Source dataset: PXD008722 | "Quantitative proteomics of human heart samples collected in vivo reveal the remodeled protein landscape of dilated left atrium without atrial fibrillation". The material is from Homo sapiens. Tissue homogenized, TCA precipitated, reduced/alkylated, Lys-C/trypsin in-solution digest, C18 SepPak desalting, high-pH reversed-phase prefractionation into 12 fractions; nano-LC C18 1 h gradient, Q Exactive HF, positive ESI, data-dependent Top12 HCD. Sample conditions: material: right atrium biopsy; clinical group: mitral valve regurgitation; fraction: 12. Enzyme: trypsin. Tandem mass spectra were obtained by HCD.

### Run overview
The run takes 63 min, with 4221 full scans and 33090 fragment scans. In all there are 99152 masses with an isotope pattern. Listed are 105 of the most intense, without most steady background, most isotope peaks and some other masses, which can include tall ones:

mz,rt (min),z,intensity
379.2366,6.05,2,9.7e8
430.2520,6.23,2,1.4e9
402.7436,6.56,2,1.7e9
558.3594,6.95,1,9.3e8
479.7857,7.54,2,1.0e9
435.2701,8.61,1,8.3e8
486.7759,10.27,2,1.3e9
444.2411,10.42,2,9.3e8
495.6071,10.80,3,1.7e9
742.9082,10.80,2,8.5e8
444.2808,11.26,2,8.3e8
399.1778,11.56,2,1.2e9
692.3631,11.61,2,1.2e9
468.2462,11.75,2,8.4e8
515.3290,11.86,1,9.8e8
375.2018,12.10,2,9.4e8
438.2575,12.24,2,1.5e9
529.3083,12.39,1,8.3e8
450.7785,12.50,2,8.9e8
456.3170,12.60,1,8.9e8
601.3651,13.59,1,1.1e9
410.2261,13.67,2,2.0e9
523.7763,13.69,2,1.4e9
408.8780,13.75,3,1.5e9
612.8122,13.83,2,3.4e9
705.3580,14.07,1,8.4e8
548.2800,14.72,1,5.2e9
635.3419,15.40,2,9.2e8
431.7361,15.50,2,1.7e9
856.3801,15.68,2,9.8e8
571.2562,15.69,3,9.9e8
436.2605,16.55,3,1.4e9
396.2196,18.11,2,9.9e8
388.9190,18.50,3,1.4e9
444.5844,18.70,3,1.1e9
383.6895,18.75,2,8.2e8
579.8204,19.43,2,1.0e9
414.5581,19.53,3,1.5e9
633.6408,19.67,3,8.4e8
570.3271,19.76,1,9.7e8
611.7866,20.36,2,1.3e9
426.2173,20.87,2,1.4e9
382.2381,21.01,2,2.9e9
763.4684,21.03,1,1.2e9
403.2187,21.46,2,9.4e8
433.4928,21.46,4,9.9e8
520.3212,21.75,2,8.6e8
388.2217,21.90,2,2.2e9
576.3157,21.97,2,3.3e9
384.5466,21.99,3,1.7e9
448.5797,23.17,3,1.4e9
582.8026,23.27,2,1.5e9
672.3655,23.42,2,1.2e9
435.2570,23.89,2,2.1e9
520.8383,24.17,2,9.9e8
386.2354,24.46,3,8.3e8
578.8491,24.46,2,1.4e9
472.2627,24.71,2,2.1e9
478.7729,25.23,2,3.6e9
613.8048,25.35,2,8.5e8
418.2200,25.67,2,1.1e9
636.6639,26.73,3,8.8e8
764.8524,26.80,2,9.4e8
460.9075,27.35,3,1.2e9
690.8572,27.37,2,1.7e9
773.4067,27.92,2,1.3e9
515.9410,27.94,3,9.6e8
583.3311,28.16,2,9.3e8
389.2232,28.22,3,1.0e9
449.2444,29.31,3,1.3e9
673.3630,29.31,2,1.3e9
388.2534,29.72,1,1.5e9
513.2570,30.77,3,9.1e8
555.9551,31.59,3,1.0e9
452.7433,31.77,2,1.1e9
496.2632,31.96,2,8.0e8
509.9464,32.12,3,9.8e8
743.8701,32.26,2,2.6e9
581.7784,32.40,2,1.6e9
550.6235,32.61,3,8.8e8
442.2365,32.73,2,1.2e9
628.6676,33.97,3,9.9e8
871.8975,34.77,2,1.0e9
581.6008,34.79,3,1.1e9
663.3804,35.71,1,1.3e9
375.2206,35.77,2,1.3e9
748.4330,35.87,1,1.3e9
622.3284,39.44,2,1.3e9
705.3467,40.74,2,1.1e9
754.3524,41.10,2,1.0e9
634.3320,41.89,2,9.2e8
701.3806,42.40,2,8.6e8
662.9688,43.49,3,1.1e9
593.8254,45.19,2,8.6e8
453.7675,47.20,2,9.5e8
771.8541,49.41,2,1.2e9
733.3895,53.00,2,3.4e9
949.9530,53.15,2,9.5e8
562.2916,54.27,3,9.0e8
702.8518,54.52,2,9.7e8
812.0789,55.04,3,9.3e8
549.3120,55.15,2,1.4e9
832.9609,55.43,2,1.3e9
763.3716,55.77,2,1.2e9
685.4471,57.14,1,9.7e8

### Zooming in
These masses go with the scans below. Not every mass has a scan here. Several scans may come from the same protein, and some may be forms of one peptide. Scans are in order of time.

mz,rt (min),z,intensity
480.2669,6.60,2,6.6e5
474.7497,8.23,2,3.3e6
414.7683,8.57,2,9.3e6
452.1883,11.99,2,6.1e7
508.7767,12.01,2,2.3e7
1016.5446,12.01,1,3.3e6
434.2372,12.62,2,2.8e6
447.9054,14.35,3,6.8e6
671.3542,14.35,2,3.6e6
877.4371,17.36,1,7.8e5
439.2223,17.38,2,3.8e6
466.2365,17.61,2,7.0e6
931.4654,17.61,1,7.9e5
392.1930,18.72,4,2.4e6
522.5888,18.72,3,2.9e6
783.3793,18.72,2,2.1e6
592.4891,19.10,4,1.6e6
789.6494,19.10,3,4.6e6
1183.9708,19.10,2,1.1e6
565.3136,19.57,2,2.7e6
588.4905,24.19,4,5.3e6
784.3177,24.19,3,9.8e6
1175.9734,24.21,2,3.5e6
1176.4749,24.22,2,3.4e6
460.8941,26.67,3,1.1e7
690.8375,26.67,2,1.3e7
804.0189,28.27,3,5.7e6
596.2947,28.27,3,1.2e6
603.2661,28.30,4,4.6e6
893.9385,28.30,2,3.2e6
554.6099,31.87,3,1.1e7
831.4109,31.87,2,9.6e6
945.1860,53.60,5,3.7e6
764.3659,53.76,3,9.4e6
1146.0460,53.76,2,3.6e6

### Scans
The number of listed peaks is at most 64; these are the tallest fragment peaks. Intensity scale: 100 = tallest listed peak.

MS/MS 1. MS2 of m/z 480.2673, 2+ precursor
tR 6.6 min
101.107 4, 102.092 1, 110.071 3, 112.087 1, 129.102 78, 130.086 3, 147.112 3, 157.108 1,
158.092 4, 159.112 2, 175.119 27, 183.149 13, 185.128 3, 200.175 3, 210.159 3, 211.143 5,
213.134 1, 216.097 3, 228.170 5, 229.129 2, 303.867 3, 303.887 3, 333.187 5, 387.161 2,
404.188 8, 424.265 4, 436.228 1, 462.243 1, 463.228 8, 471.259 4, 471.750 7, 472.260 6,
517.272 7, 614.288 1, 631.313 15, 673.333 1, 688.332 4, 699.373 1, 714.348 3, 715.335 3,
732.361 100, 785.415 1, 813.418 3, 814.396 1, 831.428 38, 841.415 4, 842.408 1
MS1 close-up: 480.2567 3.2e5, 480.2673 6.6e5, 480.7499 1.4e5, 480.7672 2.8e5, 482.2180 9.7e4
Identified fragments: y1 +R 175.119, y3 +ND 404.188, y4 +I 517.272, y5 +N 631.313, y6 +T 732.361, y7 +V 831.428, b2 +KV 228.170, b7 785.415, y1-H2O 157.108, y1-NH3 158.092, y3-NH3 387.161, y5-NH3 614.288, y6-H2O 714.348, y6-NH3 715.335, y7-H2O 813.418, y7-NH3 814.396, b2-H2O 210.159, b2-NH3 211.143, a1 101.107, a2 200.175, precursor-H2O(2+) 471.259, precursor-NH3(2+) 471.750, int. TN 216.097, imm R-NH3 112.087
Peptide call: KVTNINDR [almost certain]

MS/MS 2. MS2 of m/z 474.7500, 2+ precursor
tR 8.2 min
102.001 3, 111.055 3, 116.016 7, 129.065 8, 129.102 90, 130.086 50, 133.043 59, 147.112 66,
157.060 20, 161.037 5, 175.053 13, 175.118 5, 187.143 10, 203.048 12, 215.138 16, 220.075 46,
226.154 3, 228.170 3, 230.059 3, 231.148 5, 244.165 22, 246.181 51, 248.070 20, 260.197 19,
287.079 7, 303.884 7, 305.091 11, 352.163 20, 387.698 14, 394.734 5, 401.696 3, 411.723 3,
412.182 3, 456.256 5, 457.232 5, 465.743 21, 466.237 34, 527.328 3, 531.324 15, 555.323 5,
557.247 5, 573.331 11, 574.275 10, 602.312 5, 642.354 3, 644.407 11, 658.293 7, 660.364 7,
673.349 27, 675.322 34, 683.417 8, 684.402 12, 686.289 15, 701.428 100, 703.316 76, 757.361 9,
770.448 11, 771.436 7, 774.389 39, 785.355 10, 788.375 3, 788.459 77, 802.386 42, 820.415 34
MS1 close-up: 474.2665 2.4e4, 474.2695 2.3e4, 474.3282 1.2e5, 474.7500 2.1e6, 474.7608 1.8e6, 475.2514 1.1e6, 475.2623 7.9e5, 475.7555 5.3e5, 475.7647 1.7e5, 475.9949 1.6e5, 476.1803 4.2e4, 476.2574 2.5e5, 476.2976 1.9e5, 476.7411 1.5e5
Identified fragments: y1 +K 147.112, y2 +V 246.181, y4 +RE 531.324, y5 +I 644.407, y6 +G 701.428, y7 +S 788.459, y7(2+) 394.734, b2 +C(+57.02)S 248.070, b3 +G 305.091, b5 +IR 574.275, b6 +E 703.316, b6(2+) 352.163, b7 +V 802.386, b7(2+) 401.696, y1-H2O 129.102, y1-NH3 130.086, y2-H2O 228.170, y6-H2O 683.417, y6-NH3 684.402, y7-H2O 770.448, y7-NH3 771.436, b2-H2O 230.059, b3-H2O 287.079, b5-NH3 557.247, b6-NH3 686.289, b7-NH3 785.355, a1 133.043, a2 220.075, a6 675.322, a7 774.389, precursor-H2O(2+) 465.743, precursor-NH3(2+) 466.237, int. GIRE 456.256
Peptide call: C(+57.02)SGIREVK [almost certain]

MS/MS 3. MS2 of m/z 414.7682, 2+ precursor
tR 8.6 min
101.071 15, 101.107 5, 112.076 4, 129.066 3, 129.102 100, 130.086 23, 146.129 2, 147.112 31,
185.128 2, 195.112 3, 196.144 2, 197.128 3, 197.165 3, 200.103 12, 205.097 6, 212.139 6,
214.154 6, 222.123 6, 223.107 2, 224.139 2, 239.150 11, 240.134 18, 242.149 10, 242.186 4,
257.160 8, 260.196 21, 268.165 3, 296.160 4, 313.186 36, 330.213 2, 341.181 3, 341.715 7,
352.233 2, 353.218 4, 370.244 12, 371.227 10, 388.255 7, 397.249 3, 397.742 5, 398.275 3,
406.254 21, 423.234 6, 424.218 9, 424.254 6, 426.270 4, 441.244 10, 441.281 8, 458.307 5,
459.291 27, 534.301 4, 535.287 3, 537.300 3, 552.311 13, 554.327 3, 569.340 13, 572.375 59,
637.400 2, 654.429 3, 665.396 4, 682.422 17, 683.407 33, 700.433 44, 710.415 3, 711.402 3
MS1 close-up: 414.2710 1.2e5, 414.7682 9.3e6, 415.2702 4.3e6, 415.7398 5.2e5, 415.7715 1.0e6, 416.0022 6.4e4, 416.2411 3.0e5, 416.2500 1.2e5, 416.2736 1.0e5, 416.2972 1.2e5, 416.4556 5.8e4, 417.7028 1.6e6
Identified fragments: y1 +K 147.112, y2 +I 260.196, y3 +Q 388.255, y4 +A 459.291, y5 +L 572.375, y6 +Q 700.433, b2 +KQ 257.160, b3 +L 370.244, b4 +A 441.281, b5 +Q 569.340, b6 +I 682.422, b6(2+) 341.715, y1-H2O 129.102, y1-NH3 130.086, y2-H2O 242.186, y3-NH3 371.227, y6-NH3 683.407, b2-H2O 239.150, b2-NH3 240.134, b3-H2O 352.233, b3-NH3 353.218, b4-NH3 424.254, b4-H2O(2+) 212.139, b5-NH3 552.311, b6-NH3 665.396, a1 101.107, a6 654.429, precursor-NH3(2+) 406.254, int. LA 185.128, int. AQ 200.103, int. QL-CO 214.154, int. QL 242.149, int. QLA 313.186, int. LAQI 426.270, int. QLAQ 441.244, imm Q 101.071
Peptide call: KQLAQIK [almost certain]

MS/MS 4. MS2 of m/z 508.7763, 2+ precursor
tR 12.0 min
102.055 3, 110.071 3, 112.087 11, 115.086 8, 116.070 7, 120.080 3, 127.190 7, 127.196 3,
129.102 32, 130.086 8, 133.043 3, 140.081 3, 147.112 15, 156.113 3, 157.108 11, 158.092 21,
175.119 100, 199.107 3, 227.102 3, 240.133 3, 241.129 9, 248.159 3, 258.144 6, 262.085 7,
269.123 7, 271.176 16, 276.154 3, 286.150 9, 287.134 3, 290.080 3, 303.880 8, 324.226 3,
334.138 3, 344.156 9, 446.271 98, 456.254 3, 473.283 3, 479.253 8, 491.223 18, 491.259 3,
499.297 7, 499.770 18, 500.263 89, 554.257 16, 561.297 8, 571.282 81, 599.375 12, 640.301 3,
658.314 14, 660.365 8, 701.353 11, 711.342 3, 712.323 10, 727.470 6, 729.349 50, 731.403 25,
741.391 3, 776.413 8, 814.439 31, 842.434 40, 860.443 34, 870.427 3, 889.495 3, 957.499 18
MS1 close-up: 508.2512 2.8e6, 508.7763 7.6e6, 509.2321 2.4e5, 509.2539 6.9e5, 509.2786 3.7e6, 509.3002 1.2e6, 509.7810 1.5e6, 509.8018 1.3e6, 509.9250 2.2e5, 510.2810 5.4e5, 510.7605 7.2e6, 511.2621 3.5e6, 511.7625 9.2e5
Identified fragments: y1 +R 175.119, y4 +SAL 446.271, y5 +D 561.297, y6 +V 660.365, y7 +A 731.403, y8 +E 860.443, b2 +RE 286.150, b4 +AV 456.254, b5 +D 571.282, b6 +S 658.314, b7 +A 729.349, b8 +L 842.434, y1-H2O 157.108, y1-NH3 158.092, y2-NH3 271.176, b2-NH3 269.123, b5-NH3 554.257, b6-H2O 640.301, b7-H2O 711.342, b7-NH3 712.323, a7 701.353, a8 814.439, precursor-H2O(2+) 499.770, precursor-NH3(2+) 500.263, imm E 102.055, imm R-NH3 112.087
Peptide call: REAVDSALR [almost certain]

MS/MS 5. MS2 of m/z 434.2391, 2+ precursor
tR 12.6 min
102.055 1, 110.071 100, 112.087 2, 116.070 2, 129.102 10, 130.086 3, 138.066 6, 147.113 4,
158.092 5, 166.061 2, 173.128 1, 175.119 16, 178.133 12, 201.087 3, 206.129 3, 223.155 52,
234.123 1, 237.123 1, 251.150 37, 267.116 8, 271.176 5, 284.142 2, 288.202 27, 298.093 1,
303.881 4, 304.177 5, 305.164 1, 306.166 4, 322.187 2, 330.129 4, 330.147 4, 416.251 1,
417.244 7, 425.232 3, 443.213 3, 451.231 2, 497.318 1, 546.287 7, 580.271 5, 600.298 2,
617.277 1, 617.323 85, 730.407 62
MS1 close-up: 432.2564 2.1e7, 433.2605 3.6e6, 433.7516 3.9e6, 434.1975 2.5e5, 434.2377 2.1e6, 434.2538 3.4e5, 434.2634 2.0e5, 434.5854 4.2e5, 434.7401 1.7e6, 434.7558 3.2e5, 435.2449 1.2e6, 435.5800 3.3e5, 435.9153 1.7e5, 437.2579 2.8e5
Identified fragments: y1 +R 175.119, y2 +L 288.202, y3 +E 417.244, y4 +E 546.287, y5 +A 617.323, y6 +L 730.407, b2 +HL 251.150, b3 +A 322.187, b4 +E 451.231, b5 +E 580.271, y1-NH3 158.092, y2-NH3 271.176, y5-NH3 600.298, b3-H2O 304.177, a2 223.155, precursor-H2O(2+) 425.232, int. AE 201.087, int. AEE 330.129, int. LAEE 443.213, imm E 102.055, imm H 110.071, imm R-NH3 112.087
Peptide call: HLAEELR [almost certain]

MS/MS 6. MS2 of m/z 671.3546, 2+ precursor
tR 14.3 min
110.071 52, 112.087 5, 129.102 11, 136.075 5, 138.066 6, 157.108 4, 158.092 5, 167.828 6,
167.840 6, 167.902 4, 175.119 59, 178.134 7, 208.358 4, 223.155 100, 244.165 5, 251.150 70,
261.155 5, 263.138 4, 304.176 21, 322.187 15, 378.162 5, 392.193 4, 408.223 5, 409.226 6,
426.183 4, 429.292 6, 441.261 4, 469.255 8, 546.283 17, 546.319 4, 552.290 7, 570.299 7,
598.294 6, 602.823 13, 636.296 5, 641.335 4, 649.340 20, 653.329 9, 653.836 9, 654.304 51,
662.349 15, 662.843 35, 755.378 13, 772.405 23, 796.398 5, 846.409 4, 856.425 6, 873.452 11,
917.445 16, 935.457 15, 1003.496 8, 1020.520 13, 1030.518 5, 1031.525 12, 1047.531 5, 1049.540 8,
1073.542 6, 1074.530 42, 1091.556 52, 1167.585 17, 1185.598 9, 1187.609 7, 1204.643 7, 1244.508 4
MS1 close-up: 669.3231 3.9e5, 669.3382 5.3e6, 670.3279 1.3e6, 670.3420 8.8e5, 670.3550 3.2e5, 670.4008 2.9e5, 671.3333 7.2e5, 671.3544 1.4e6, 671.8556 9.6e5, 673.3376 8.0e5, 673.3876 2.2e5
Identified fragments: y1 +R 175.119, y6 772.405, y7 +T 873.452, y8 +F 1020.520, y9 +A 1091.556, y9(2+) 546.283, y10 +I 1204.643, y10(2+) 602.823, b2 +HI 251.150, b3 +A 322.187, b4 +F 469.255, b5 +T 570.299, b7 +PE 796.398, b10 +SQR 1167.585, y1-H2O 157.108, y1-NH3 158.092, y6-NH3 755.378, y7-NH3 856.425, y8-NH3 1003.496, y9-H2O 1073.542, y9-NH3 1074.530, y10-NH3 1187.609, b3-H2O 304.176, b5-H2O 552.290, b6-H2O 649.340, a2 223.155, a4 441.261, precursor-H2O(2+) 662.349, precursor-NH3(2+) 662.843, int. PESQR 598.294, imm H 110.071, imm R-NH3 112.087
Peptide call: HIAFTPESQRR [almost certain]

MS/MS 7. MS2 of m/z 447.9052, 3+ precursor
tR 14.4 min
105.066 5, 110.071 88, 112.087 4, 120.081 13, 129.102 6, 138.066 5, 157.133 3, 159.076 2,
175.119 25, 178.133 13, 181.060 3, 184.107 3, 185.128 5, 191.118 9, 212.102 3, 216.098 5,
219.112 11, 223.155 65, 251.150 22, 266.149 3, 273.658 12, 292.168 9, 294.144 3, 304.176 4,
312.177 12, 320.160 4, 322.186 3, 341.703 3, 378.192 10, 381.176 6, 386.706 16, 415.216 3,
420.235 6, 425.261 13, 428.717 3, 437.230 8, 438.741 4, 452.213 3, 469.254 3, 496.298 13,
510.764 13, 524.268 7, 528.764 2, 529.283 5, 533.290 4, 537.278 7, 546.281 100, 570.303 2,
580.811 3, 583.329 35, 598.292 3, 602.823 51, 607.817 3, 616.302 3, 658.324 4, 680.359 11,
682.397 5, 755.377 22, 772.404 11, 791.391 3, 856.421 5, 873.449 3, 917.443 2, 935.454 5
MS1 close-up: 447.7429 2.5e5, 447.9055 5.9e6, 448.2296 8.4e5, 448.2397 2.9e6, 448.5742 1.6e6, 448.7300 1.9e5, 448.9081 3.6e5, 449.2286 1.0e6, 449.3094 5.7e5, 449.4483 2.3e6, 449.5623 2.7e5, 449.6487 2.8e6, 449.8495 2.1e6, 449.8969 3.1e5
The same neutral mass as scan 6, in a different charge state and at about the same time. The peaks in common include that scan's b3, b4, b5, y1, y6, y7, y9(2+) and y10(2+).
Identified fragments: y1 +R 175.119, y4(2+) +SQR 273.658, y6 +PE 772.404, y6(2+) 386.706, y7 +T 873.449, y7(2+) 437.230, y8(2+) +F 510.764, y9(2+) +A 546.281, y10(2+) +I 602.823, b2 +HI 251.150, b3 +A 322.186, b4 +F 469.254, b5 +T 570.303, y4-NH3 529.283, y5-NH3 658.324, y6-NH3 755.377, y6-NH3(2+) 378.192, y7-NH3 856.421, y7-NH3(2+) 428.717, y9-H2O(2+) 537.278, b3-H2O 304.176, a2 223.155, int. IA-CO 157.133, int. IA 185.128, int. AF-CO 191.118, int. SQ 216.098, int. AF 219.112, int. AFT 320.160, int. PESQR 598.292, imm H 110.071, imm R-NH3 112.087, imm F 120.081
Peptide call: HIAFTPESQRR [almost certain]

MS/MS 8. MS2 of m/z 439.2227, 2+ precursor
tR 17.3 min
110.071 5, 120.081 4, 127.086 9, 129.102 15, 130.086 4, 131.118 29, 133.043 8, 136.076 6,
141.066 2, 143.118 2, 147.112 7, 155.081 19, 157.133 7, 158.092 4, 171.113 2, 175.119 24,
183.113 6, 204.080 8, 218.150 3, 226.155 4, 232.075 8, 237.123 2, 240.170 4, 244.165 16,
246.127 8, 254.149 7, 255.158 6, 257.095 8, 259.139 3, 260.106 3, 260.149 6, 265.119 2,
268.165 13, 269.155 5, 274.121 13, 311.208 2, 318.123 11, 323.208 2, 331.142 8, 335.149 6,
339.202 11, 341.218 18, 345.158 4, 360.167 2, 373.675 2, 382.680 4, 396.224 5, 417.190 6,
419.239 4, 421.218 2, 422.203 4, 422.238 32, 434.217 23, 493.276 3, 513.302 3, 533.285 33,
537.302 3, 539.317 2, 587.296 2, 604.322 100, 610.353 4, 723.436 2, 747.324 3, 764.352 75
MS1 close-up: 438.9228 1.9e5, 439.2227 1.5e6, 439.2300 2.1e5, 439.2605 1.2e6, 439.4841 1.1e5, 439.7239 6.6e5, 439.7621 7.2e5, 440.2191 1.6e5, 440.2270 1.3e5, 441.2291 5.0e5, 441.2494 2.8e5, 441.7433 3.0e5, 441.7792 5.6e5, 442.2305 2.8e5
Identified fragments: y1 +R 175.119, y2 +C(+57.02) 335.149, y3 +V 434.217, y4 +V 533.285, y5 +A 604.322, y6 +C(+57.02) 764.352, y6(2+) 382.680, b2 +IC(+57.02) 274.121, b3 +A 345.158, y1-NH3 158.092, y2-NH3 318.123, y3-NH3 417.190, y5-NH3 587.296, y6-NH3 747.324, a2 246.127, int. AV-CO 143.118, int. AV 171.113, int. C(+57.02)A-CO 204.080, int. C(+57.02)A 232.075, int. VC(+57.02) 260.106, int. C(+57.02)AV 331.142, imm C(cam) 133.043
Peptide call: IC(+57.02)AVVC(+57.02)R [almost certain]

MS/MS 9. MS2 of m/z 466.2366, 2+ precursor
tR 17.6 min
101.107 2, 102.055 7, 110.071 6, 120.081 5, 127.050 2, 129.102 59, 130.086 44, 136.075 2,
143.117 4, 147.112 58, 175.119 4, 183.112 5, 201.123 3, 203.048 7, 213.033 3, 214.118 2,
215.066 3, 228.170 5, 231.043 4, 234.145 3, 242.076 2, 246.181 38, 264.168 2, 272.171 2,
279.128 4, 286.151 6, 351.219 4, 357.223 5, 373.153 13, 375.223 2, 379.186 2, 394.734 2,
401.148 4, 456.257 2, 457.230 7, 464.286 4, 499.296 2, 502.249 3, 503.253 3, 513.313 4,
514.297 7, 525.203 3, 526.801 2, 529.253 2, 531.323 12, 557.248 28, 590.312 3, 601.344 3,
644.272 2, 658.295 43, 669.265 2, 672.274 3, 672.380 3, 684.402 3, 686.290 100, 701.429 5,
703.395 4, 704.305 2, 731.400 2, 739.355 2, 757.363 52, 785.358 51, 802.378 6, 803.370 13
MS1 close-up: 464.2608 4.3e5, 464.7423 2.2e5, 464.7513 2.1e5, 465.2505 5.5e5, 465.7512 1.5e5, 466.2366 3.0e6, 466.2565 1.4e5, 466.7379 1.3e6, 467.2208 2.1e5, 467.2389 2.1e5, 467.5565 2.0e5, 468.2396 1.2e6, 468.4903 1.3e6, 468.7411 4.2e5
Relative to scan 2, the neutral mass is about 17.03 Da lighter. Recurring here: scan 2's y1, y2, y4, y6 and y7(2+). Moved by the same mass: that scan's b2 to 231.043, b5 to 557.248, b6 to 686.290, b7 to 785.358.
Identified fragments: y1 +K 147.112, y2 +V 246.181, y3 +E 375.223, y4 +R 531.323, y6 +GI 701.429, y6(2+) 351.219, y7(2+) +S 394.734, b2 +C(+39.99)S 231.043, b4 +GI 401.148, b5 +R 557.248, b5(2+) 279.128, b6 +E 686.290, b7 +V 785.358, y1-H2O 129.102, y1-NH3 130.086, y2-H2O 228.170, y4-H2O 513.313, y4-NH3 514.297, y6-NH3 684.402, b2-H2O 213.033, b6-NH3 669.265, a2 203.048, a4 373.153, a5 529.253, a6 658.295, a7 757.363, precursor-H2O(2+) 457.230, int. RE 286.151, int. GIRE 456.257, imm K 101.107, imm E 102.055
Peptide call: C(+39.99)SGIREVK [highly likely]

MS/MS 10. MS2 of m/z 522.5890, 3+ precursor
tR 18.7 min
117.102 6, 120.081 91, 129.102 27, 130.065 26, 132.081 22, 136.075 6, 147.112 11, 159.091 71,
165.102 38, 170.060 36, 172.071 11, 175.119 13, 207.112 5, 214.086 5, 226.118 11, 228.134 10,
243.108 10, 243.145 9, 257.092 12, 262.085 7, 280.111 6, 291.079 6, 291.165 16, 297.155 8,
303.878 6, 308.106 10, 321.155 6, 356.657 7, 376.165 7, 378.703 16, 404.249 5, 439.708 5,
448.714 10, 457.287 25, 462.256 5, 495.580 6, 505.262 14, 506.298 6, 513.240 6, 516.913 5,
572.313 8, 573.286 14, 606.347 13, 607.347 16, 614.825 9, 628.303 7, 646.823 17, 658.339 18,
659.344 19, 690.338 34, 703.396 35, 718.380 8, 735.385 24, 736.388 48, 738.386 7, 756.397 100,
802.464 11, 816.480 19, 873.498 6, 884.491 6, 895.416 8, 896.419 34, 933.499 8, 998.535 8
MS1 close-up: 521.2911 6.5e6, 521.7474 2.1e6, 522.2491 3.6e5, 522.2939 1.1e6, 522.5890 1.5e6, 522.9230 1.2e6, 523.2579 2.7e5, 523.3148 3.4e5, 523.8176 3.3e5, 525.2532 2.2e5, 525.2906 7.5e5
Identified fragments: y1 +K 147.112, y4 +GRP 457.287, y5 +D 572.313, y6 +S 659.344, y7 +P 756.397, y7(2+) 378.703, y8 +K 884.491, y9 +N 998.535, y10(2+) +M(+15.99) 573.286, y11(2+) +F 646.823, y12(2+) +S 690.338, y1-H2O 129.102, y7-H2O 738.386, y11-CH4SO(2+) 614.825, y12-CH4SO(2+) 658.339, precursor-NH3(3+) 516.913, int. NK 243.145, int. M(+15.99)N 262.085, int. PSDGR 513.240, imm F 120.081, imm W 159.091
Peptide call: WSFM(+15.99)NKPSDGRPK [almost certain]
Likely co-fragmented peptide: FC(+57.02)ETTIGSK/2 at m/z 521.75, with y3 291.165, b2 308.106, y4 404.249, y6 606.347, y7 735.385, y8 895.416

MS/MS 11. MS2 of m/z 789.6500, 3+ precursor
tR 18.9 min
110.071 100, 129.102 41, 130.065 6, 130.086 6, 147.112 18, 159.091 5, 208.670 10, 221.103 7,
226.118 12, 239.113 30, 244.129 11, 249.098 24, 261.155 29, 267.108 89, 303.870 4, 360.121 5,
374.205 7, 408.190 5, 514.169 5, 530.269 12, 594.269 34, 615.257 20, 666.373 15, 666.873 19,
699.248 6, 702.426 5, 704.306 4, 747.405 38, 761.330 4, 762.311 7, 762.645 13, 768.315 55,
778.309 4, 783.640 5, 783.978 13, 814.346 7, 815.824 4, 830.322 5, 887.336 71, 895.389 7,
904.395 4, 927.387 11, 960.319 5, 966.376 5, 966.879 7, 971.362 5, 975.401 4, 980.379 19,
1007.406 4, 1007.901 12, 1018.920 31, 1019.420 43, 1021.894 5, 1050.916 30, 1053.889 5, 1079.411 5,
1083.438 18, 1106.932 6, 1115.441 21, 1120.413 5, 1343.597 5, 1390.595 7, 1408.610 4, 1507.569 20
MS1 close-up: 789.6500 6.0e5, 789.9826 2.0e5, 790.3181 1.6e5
Identified fragments: y1 +K 147.112, y2 +N 261.155, y3 +M(+15.99) 408.190, y4 +W 594.269, y11(2+) 704.306, y15(2+) 927.387, y16(2+) +C(+57.02) 1007.406, y17(2+) +S 1050.916, y18(2+) +E 1115.441, b2 +HE 267.108, b4 +SC(+57.02) 514.169, b6 +GQ 699.248, b8 +C(+57.02)T 960.319, b15(2+) 887.336, b16(2+) +W 980.379, b17(2+) +M(+15.99) 1053.889, y1-H2O 129.102, y1-NH3 130.086, y2-NH3 244.129, y4-CH4SO 530.269, y11-NH3 1390.595, y15-CH4SO(2+) 895.389, y16-CH4SO(2+) 975.401, y17-CH4SO(2+) 1018.920, y18-CH4SO(2+) 1083.438, y18-NH3(2+) 1106.932, b2-H2O 249.098, b16-H2O(2+) 971.362, a2 239.113, precursor-CH4SO(3+) 768.315, precursor-H2O(3+) 783.640, precursor-NH3(3+) 783.978, imm H 110.071, imm W 159.091, y17-CH4SO(2+) 13C 1019.420
Peptide call: HESC(+57.02)GQC(+57.02)TPC(+57.02)REGVDWM(+15.99)NK [almost certain]

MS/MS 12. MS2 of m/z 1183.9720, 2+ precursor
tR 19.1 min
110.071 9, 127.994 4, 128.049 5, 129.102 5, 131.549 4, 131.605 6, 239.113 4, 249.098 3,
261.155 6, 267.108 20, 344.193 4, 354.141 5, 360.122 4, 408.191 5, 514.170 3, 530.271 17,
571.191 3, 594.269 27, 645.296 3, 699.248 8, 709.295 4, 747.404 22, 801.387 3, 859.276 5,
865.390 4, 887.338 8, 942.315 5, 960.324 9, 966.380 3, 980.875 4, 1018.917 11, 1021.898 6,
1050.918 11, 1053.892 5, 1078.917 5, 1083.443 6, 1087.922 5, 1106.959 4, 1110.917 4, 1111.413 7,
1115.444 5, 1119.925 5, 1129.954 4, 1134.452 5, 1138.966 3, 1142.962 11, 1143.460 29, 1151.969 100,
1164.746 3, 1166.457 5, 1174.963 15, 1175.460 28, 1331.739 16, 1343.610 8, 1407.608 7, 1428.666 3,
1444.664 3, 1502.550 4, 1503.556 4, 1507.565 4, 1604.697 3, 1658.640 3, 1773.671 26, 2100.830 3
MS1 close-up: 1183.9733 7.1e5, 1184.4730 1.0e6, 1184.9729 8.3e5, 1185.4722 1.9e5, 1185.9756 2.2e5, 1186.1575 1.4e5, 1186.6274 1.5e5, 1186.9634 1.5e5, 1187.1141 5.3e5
The same neutral mass as scan 11, in a different charge state and at about the same time. Shared peaks include scan 11's b8, b15(2+), b17(2+), y2, y3, y4, y17(2+) and y18(2+).
Identified fragments: y2 +NK 261.155, y3 +M(+15.99) 408.191, y4 +W 594.269, y5 +D 709.295, y7 +GV 865.390, y11 1407.608, y17 2100.830, y17(2+) 1050.918, y18(2+) +E 1115.444, b2 +HE 267.108, b3 +S 354.141, b4 +C(+57.02) 514.170, b5 +G 571.191, b6 +Q 699.248, b7 +C(+57.02) 859.276, b8 +T 960.324, b12 1502.550, b14 +GV 1658.640, b15 +D 1773.671, b15(2+) 887.338, b17(2+) +WM(+15.99) 1053.892, b18(2+) +N 1110.917, y1-H2O 129.102, y3-CH4SO 344.193, y4-CH4SO 530.271, y5-CH4SO 645.296, y7-CH4SO 801.387, y11-CH4SO 1343.610, y12-CH4SO 1444.664, y13-CH4SO 1604.697, y17-CH4SO(2+) 1018.917, y18-CH4SO(2+) 1083.443, b2-H2O 249.098, b8-H2O 942.315, a2 239.113, precursor-CH4SO(2+) 1151.969, precursor-H2O(2+) 1174.963, precursor-NH3(2+) 1175.460, imm H 110.071, b18(2+) 13C 1111.413, b12 13C 1503.556
Peptide call: HESC(+57.02)GQC(+57.02)TPC(+57.02)REGVDWM(+15.99)NK [almost certain]

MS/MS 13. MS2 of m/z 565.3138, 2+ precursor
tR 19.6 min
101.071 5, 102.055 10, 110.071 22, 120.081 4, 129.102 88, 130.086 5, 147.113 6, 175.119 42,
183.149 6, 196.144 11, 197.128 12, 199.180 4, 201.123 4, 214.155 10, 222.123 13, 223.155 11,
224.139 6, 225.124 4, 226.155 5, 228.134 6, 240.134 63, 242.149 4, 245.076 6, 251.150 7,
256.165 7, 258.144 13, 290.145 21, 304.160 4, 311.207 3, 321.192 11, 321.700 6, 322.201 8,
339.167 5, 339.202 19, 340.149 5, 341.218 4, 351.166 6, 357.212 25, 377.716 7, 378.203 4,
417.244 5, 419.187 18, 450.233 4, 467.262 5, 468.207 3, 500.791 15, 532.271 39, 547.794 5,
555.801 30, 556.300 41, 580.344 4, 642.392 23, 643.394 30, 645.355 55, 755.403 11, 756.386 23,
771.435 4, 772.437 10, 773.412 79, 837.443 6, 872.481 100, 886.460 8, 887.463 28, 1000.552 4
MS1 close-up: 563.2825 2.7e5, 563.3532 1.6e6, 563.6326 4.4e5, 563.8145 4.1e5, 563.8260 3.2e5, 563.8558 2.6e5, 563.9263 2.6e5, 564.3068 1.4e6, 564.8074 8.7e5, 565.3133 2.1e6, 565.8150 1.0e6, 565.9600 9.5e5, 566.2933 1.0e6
Identified fragments: y1 +R 175.119, y2 +D 290.145, y3 +E 419.187, y4 +I 532.271, y5 +L 645.355, y6 +Q 773.412, y7 +V 872.481, y8(2+) +K 500.791, b2 +EK 258.144, b3 +V 357.212, y6-H2O 755.403, y6-NH3 756.386, y6-H2O(2+) 378.203, b2-H2O 240.134, b3-H2O 339.202, b4-H2O 467.262, b5-H2O 580.344, a1 102.055, int. QL-CO 214.155, int. VQ 228.134, int. QL 242.149, int. ED 245.076, int. VQL 341.218, imm Q 101.071
Peptide call: EKVQLIEDR [almost certain]

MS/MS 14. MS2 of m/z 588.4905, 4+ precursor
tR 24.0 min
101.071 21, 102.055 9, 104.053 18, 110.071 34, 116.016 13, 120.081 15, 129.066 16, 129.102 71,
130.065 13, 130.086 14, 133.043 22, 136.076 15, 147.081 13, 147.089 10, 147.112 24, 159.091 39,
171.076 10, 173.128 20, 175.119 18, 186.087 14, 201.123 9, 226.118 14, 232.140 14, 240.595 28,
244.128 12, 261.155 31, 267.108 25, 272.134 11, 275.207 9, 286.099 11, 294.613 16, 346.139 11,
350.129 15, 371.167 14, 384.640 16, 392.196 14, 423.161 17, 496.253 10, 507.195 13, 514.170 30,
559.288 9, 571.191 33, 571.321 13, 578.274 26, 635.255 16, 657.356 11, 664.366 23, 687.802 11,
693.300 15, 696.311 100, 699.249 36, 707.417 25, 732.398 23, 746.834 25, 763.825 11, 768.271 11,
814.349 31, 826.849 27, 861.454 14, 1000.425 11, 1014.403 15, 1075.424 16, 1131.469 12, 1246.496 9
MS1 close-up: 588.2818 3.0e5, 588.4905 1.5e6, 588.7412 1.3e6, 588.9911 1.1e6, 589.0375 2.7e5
Against scan 11, this peptide measures about 16.00 Da lighter. Recurring here: that scan's b2, b4, b6, y1 and y2. Moved by the same mass, divided by the ion's charge: scan 11's y3 to 392.196, y4 to 578.274, y11(2+) to 696.311.
Identified fragments: y1 +K 147.112, y2 +N 261.155, y3 +M 392.196, y4 +W 578.274, y5 +D 693.300, y11(2+) 696.311, y12(2+) +T 746.834, y13(2+) +C(+57.02) 826.849, b2 +HE 267.108, b4 +SC(+57.02) 514.170, b5 +G 571.191, b5(2+) 286.099, b6 +Q 699.249, b6(2+) 350.129, y1-H2O 129.102, y1-NH3 130.086, y2-NH3 244.128, y11-NH3(2+) 687.802, int. GQ 186.087, imm Q 101.071, imm E 102.055, imm M 104.053, imm H 110.071, imm C(cam) 133.043, imm W 159.091
Peptide call: HESC(+57.02)GQC(+57.02)TPC(+57.02)REGVDWMNK [almost certain]

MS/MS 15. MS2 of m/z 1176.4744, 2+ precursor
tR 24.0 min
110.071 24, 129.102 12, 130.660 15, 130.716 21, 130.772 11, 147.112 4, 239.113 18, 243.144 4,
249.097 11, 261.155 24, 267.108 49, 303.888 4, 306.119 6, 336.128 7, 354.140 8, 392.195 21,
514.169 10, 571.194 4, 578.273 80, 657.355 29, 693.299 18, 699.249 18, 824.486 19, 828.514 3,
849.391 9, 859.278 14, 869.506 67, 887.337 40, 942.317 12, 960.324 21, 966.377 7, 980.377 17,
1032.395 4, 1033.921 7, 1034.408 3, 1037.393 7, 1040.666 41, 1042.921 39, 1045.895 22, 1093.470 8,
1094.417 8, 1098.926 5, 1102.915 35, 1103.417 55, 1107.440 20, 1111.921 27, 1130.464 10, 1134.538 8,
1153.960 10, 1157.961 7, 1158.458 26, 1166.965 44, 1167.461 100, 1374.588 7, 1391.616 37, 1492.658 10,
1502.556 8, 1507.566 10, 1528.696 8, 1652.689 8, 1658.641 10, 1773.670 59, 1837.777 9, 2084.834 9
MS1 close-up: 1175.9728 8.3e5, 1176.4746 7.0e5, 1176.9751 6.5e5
Identified fragments: y1 +K 147.112, y2 +N 261.155, y3 +M 392.195, y4 +W 578.273, y5 +D 693.299, y7 +GV 849.391, y9 +RE 1134.538, y11 +PC(+57.02) 1391.616, y12 +T 1492.658, y13 +C(+57.02) 1652.689, y15 +GQ 1837.777, y17 +SC(+57.02) 2084.834, y17(2+) 1042.921, y18(2+) +E 1107.440, b2 +HE 267.108, b3 +S 354.140, b4 +C(+57.02) 514.169, b5 +G 571.194, b6 +Q 699.249, b7 +C(+57.02) 859.278, b8 +T 960.324, b12 1502.556, b14 +GV 1658.641, b15 +D 1773.670, b15(2+) 887.337, b16(2+) +W 980.377, b17(2+) +M 1045.895, b18(2+) +N 1102.915, y1-H2O 129.102, y2-H2O 243.144, y11-NH3 1374.588, y17-H2O(2+) 1033.921, y17-NH3(2+) 1034.408, y18-NH3(2+) 1098.926, b2-H2O 249.097, b3-H2O 336.128, b8-H2O 942.317, b17-NH3(2+) 1037.393, a2 239.113, precursor-H2O(2+) 1166.965, precursor-NH3(2+) 1167.461, imm H 110.071, b18(2+) 13C 1103.417
Peptide call: HESC(+57.02)GQC(+57.02)TPC(+57.02)REGVDWMNK at M+1 [almost certain]

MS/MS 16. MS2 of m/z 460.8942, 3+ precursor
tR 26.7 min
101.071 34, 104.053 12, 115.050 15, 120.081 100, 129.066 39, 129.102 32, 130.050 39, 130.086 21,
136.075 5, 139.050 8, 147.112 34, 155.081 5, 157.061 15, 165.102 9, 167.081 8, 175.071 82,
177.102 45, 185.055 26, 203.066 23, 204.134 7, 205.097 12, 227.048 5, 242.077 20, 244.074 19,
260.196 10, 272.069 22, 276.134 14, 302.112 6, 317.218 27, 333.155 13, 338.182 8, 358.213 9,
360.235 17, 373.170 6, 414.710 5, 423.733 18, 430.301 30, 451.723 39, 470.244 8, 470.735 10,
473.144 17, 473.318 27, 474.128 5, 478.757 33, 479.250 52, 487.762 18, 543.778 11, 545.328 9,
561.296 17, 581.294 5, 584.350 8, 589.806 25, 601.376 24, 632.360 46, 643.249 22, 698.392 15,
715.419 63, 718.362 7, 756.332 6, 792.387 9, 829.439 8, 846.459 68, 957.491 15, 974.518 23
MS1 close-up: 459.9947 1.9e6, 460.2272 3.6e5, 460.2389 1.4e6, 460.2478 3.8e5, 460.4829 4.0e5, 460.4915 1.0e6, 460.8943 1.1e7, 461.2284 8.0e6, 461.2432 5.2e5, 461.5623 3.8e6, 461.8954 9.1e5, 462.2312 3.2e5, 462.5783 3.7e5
Identified fragments: y1 +K 147.112, y2 +G 204.134, y3 +R 360.235, y4 +L 473.318, y5 +Q 601.376, y6 +N 715.419, y6(2+) 358.213, y7 +M 846.459, y7(2+) 423.733, y8 +Q 974.518, y8(2+) 487.762, y9(2+) +F 561.296, y10(2+) +G 589.806, b2 +DS 203.066, y1-H2O 129.102, y1-NH3 130.086, y5-NH3 584.350, y6-NH3 698.392, y7-NH3 829.439, y8-NH3 957.491, y8-NH3(2+) 479.250, y10-NH3(2+) 581.294, b2-H2O 185.055, b3-H2O 242.077, a2 175.071, int. GF-CO 177.102, int. GF 205.097, int. FQ 276.134, int. GFQ 333.155, imm Q 101.071, imm M 104.053, imm F 120.081
Peptide call: DSGFQMNQLRGK [almost certain]

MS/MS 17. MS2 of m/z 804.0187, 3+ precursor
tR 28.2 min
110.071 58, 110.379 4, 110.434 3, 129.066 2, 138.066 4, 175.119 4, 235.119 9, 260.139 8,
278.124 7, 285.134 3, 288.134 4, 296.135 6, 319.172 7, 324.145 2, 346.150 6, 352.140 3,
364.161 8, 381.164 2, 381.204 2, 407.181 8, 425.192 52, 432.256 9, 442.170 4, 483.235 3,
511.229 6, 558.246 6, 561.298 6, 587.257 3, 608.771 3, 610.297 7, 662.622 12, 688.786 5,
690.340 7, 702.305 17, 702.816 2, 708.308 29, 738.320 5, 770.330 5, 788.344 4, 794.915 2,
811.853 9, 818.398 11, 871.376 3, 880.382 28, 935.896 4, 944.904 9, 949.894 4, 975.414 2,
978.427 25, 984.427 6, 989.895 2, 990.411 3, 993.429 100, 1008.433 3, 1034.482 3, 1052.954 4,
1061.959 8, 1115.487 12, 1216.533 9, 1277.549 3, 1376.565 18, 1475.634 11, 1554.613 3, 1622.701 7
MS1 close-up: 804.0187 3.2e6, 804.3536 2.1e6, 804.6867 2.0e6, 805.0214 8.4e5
Identified fragments: y1 +R 175.119, y3 +GS 319.172, y4 +I 432.256, y5 +E 561.298, y6 +E 690.340, y7 +Q 818.398, y8 +C(+57.02) 978.427, y9 +H 1115.487, y9(2+) 558.246, y10 +T 1216.533, y10(2+) 608.771, y11 +C(+57.02) 1376.565, y11(2+) 688.786, y12 +V 1475.634, y12(2+) 738.320, y13 +F 1622.701, y13(2+) 811.853, y14(2+) +H 880.382, y15(2+) +E 944.904, y16(2+) +P 993.429, y16(3+) 662.622, y17(2+) +H 1061.959, y17(3+) 708.308, b2 +TW 288.134, b3 +H 425.192, b6 +PEH 788.344, b8 +FV 1034.482, b15(2+) 989.895, y14-H2O(2+) 871.376, y15-H2O(2+) 935.896, y16-H2O(2+) 984.427, y17-H2O(2+) 1052.954, b3-H2O 407.181, b6-H2O 770.330, b10-H2O 1277.549, a2 260.139, int. HP 235.119, int. HF 285.134, int. WH 324.145, int. HPE-H2O 346.150, int. HPE 364.161, int. PEHF 511.229, int. PEHFV 610.297, imm H 110.071
Peptide call: TWHPEHFVC(+57.02)THC(+57.02)QEEIGSR [almost certain]

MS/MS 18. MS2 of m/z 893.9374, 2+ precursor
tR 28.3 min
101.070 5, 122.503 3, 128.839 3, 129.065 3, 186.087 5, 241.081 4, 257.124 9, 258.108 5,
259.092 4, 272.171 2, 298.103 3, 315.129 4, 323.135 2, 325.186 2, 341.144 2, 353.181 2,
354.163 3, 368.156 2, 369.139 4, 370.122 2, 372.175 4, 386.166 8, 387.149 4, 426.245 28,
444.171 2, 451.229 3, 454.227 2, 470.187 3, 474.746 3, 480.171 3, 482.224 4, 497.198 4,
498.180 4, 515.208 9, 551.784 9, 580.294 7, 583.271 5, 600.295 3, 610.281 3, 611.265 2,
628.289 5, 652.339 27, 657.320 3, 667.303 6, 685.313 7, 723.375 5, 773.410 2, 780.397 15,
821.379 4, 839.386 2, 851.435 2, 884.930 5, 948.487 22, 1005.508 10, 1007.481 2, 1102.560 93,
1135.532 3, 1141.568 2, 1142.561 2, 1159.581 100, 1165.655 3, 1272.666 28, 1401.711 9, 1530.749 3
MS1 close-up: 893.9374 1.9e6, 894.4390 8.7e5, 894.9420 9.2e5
Identified fragments: y2 +PR 272.171, y4 +PG 426.245, y6 +PE 652.339, y7 +A 723.375, y8 +G 780.397, y9 +A 851.435, y10 +P 948.487, y10(2+) 474.746, y11 +G 1005.508, y12 +P 1102.560, y12(2+) 551.784, y13 +G 1159.581, y13(2+) 580.294, y14 +L 1272.666, y15 +E 1401.711, y16 +E 1530.749, b2 +AG 129.065, b3 +Q 257.124, b4 +E 386.166, b5 +E 515.208, b6 +L 628.289, b7 +G 685.313, b9 +PG 839.386, b11 +PA 1007.481, b13 +GA 1135.532, y13-H2O 1141.568, y13-NH3 1142.561, b4-H2O 368.156, b4-NH3 369.139, b5-H2O 497.198, b5-NH3 498.180, b6-H2O 610.281, b6-NH3 611.265, b7-H2O 667.303, b9-H2O 821.379, a2 101.070, a6 600.295, a7 657.320, precursor-H2O(2+) 884.930, int. GQ 186.087, int. EE-H2O 241.081, int. QE 258.108, int. EE 259.092, int. GQE 315.129, int. LGPG 325.186, int. EEL-H2O 354.163, int. EEL 372.175, int. QEE 387.149, int. GQEE 444.171, int. PGPAGA 451.229
Peptide call: AGQEELGPGPAGAPEPGPR [almost certain]

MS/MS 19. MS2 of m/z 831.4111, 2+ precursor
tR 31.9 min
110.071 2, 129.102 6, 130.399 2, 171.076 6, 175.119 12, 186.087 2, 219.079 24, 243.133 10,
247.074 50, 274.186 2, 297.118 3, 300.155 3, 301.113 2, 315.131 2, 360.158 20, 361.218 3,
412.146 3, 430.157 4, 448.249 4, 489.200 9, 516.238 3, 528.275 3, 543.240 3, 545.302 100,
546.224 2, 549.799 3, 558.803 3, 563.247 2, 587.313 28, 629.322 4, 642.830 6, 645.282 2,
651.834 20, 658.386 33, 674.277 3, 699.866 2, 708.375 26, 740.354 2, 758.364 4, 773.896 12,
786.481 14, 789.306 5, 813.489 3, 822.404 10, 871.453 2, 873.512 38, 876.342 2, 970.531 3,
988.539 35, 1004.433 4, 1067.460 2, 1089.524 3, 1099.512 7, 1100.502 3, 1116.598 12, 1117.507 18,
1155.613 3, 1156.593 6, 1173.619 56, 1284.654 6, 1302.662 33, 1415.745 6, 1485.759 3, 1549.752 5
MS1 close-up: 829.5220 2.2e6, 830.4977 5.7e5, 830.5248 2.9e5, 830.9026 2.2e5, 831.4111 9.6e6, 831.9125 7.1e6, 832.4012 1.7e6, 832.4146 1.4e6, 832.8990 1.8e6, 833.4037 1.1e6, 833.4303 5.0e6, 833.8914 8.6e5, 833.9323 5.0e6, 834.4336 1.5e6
Identified fragments: y1 +R 175.119, y2 +V 274.186, y3 +S 361.218, y4 +S 448.249, y5 +P 545.302, y6 +L 658.386, y7 +K 786.481, y8 +S 873.512, y9 +D 988.539, y10 +Q 1116.598, y10(2+) 558.803, y11 +G 1173.619, y11(2+) 587.313, y12 +E 1302.662, y12(2+) 651.834, y13 +L 1415.745, y13(2+) 708.375, y14(2+) +M 773.896, b2 +DM 247.074, b3 +L 360.158, b4 +E 489.200, b5 +G 546.224, b6 +Q 674.277, b7 +D 789.306, b8 +S 876.342, b9 +K 1004.433, b10 +L 1117.507, y5-NH3 528.275, y9-H2O 970.531, y10-H2O(2+) 549.799, y11-H2O 1155.613, y11-NH3 1156.593, y12-H2O 1284.654, y12-H2O(2+) 642.830, y13-NH3(2+) 699.866, b10-H2O 1099.512, a2 219.079, a10 1089.524, precursor-H2O(2+) 822.404, int. GQ 186.087, int. LE 243.133, int. EGQ-H2O 297.118, int. LEG 300.155, int. GQD 301.113, int. EGQ 315.131, int. EGQD 430.157
Peptide call: DMLEGQDSKLPSSVR [almost certain]

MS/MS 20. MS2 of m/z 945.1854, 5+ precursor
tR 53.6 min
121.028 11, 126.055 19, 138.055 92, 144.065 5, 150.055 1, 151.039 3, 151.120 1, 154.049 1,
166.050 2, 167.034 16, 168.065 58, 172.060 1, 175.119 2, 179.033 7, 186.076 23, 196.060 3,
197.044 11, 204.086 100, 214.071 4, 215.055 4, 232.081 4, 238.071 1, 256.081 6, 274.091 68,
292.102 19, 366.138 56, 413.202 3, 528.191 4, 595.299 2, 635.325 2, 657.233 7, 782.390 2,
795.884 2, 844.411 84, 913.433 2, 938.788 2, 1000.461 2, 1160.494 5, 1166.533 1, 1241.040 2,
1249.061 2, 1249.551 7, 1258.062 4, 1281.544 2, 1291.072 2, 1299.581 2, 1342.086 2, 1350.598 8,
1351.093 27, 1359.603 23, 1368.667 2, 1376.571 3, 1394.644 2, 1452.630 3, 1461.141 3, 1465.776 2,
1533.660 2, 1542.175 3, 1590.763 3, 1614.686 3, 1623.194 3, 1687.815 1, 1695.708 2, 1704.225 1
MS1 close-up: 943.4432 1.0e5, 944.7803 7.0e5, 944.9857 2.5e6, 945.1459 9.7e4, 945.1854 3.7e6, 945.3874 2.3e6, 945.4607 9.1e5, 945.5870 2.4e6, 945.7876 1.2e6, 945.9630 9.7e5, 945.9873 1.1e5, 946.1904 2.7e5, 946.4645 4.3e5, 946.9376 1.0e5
Identified fragments: no ion series assigned
Peptide call: unassigned

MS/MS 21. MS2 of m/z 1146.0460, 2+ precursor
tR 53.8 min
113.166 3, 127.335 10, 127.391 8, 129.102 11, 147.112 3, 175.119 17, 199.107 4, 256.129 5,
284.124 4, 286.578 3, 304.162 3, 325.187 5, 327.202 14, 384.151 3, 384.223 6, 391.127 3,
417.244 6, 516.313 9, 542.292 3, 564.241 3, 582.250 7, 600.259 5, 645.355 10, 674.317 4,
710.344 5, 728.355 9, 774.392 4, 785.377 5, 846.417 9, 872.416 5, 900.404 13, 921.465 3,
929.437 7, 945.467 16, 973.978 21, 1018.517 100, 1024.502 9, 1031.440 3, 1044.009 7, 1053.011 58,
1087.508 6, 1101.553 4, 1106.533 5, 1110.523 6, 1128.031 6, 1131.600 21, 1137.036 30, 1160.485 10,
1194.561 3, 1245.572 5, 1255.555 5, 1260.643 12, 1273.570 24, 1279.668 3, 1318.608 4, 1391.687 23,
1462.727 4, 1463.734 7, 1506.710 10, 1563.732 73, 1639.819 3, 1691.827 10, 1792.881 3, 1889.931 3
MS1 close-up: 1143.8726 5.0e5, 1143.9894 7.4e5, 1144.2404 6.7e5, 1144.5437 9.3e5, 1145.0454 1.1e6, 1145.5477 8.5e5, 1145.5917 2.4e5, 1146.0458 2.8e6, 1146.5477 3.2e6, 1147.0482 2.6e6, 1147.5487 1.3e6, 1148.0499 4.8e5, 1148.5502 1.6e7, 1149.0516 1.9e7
Identified fragments: y1 +R 175.119, y2 +E 304.162, y3 +L 417.244, y4 +V 516.313, y5 +E 645.355, y6 +E 774.392, y7 +F 921.465, y8 +P 1018.517, y9 +I 1131.600, y10 +E 1260.643, y11 +M 1391.687, y12 +D 1506.710, y13 +G 1563.732, y14 +K 1691.827, y14(2+) 846.417, y15 +T 1792.881, y16 +P 1889.931, y16(2+) 945.467, y17(2+) +G 973.978, y18(2+) +T 1024.502, y19(2+) +G 1053.011, y20(2+) +D 1110.523, b7 600.259, b8 +K 728.355, b9 +G 785.377, b10 +D 900.404, b11 +M 1031.440, b12 +E 1160.485, b13 +I 1273.570, y19-H2O(2+) 1044.009, b5-H2O 384.151, b7-H2O 582.250, b8-H2O 710.344, b13-H2O 1255.555, a13 1245.572, precursor-H2O(2+) 1137.036, int. PT 199.107, int. TGP 256.129, int. PTK 327.202, int. GPTK 384.223
Peptide call: ADGTGPTKGDMEIPFEEVLER [almost certain]

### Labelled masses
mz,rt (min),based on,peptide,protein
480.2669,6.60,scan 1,KVTNINDR,WIPF2
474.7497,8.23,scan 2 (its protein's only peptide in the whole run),C(+57.02)SGIREVK,CD34 (rests on one peptide)
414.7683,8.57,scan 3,KQLAQIK,VCP (or a close relative)
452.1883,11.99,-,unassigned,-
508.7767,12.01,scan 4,REAVDSALR,SPTB
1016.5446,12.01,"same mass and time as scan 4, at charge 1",REAVDSALR,SPTB
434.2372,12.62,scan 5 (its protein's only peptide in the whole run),HLAEELR,MYH15 (or a close relative) (rests on one peptide)
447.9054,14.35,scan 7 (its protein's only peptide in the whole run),HIAFTPESQRR,PPP6R3 (rests on one peptide)
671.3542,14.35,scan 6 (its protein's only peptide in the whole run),HIAFTPESQRR,PPP6R3 (rests on one peptide)
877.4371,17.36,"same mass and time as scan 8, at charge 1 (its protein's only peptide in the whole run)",IC(+57.02)AVVC(+57.02)R,CARNS1 (rests on one peptide)
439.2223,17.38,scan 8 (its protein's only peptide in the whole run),IC(+57.02)AVVC(+57.02)R,CARNS1 (rests on one peptide)
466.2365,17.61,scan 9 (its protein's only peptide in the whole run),C(+39.99)SGIREVK,CD34 (rests on one peptide)
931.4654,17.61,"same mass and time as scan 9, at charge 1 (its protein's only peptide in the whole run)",C(+39.99)SGIREVK,CD34 (rests on one peptide)
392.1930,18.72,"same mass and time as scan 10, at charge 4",WSFM(+15.99)NKPSDGRPK,NDUFV1
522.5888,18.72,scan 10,WSFM(+15.99)NKPSDGRPK,NDUFV1
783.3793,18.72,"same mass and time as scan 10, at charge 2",WSFM(+15.99)NKPSDGRPK,NDUFV1
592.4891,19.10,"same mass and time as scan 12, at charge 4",HESC(+57.02)GQC(+57.02)TPC(+57.02)REGVDWM(+15.99)NK,NDUFV1
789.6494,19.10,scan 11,HESC(+57.02)GQC(+57.02)TPC(+57.02)REGVDWM(+15.99)NK,NDUFV1
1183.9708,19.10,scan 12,HESC(+57.02)GQC(+57.02)TPC(+57.02)REGVDWM(+15.99)NK,NDUFV1
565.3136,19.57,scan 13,EKVQLIEDR,SPTB
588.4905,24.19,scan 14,HESC(+57.02)GQC(+57.02)TPC(+57.02)REGVDWMNK,NDUFV1
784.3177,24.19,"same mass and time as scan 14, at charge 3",HESC(+57.02)GQC(+57.02)TPC(+57.02)REGVDWMNK,NDUFV1
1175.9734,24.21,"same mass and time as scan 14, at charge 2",HESC(+57.02)GQC(+57.02)TPC(+57.02)REGVDWMNK,NDUFV1
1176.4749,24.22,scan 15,HESC(+57.02)GQC(+57.02)TPC(+57.02)REGVDWMNK at M+1,NDUFV1
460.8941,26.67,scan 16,DSGFQMNQLRGK,TF
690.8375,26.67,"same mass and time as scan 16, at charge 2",DSGFQMNQLRGK,TF
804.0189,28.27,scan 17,TWHPEHFVC(+57.02)THC(+57.02)QEEIGSR,PXN
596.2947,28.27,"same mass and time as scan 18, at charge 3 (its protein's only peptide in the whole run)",AGQEELGPGPAGAPEPGPR,PERM1 (rests on one peptide)
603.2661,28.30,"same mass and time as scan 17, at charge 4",TWHPEHFVC(+57.02)THC(+57.02)QEEIGSR,PXN
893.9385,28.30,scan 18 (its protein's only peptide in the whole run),AGQEELGPGPAGAPEPGPR,PERM1 (rests on one peptide)
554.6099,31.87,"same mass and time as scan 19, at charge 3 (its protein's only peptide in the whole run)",DMLEGQDSKLPSSVR,WDR37 (rests on one peptide)
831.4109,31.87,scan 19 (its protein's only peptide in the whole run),DMLEGQDSKLPSSVR,WDR37 (rests on one peptide)
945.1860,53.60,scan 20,unassigned,-
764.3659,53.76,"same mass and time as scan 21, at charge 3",ADGTGPTKGDMEIPFEEVLER,WFS1
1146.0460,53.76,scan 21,ADGTGPTKGDMEIPFEEVLER,WFS1

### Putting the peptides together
- Scans 4 and 13: 2 peptides of Spectrin beta chain, erythrocytic (SPTB, P11277). These scans cover residues 947-955 and 1247-1255 of its 2137 residues.
- Scans 10, 11, 12, 14 and 15: 2 peptides of NADH dehydrogenase [ubiquinone] flavoprotein 1, mitochondrial (NDUFV1, P49821). These scans cover residues 99-111 and 376-394 of its 464 residues.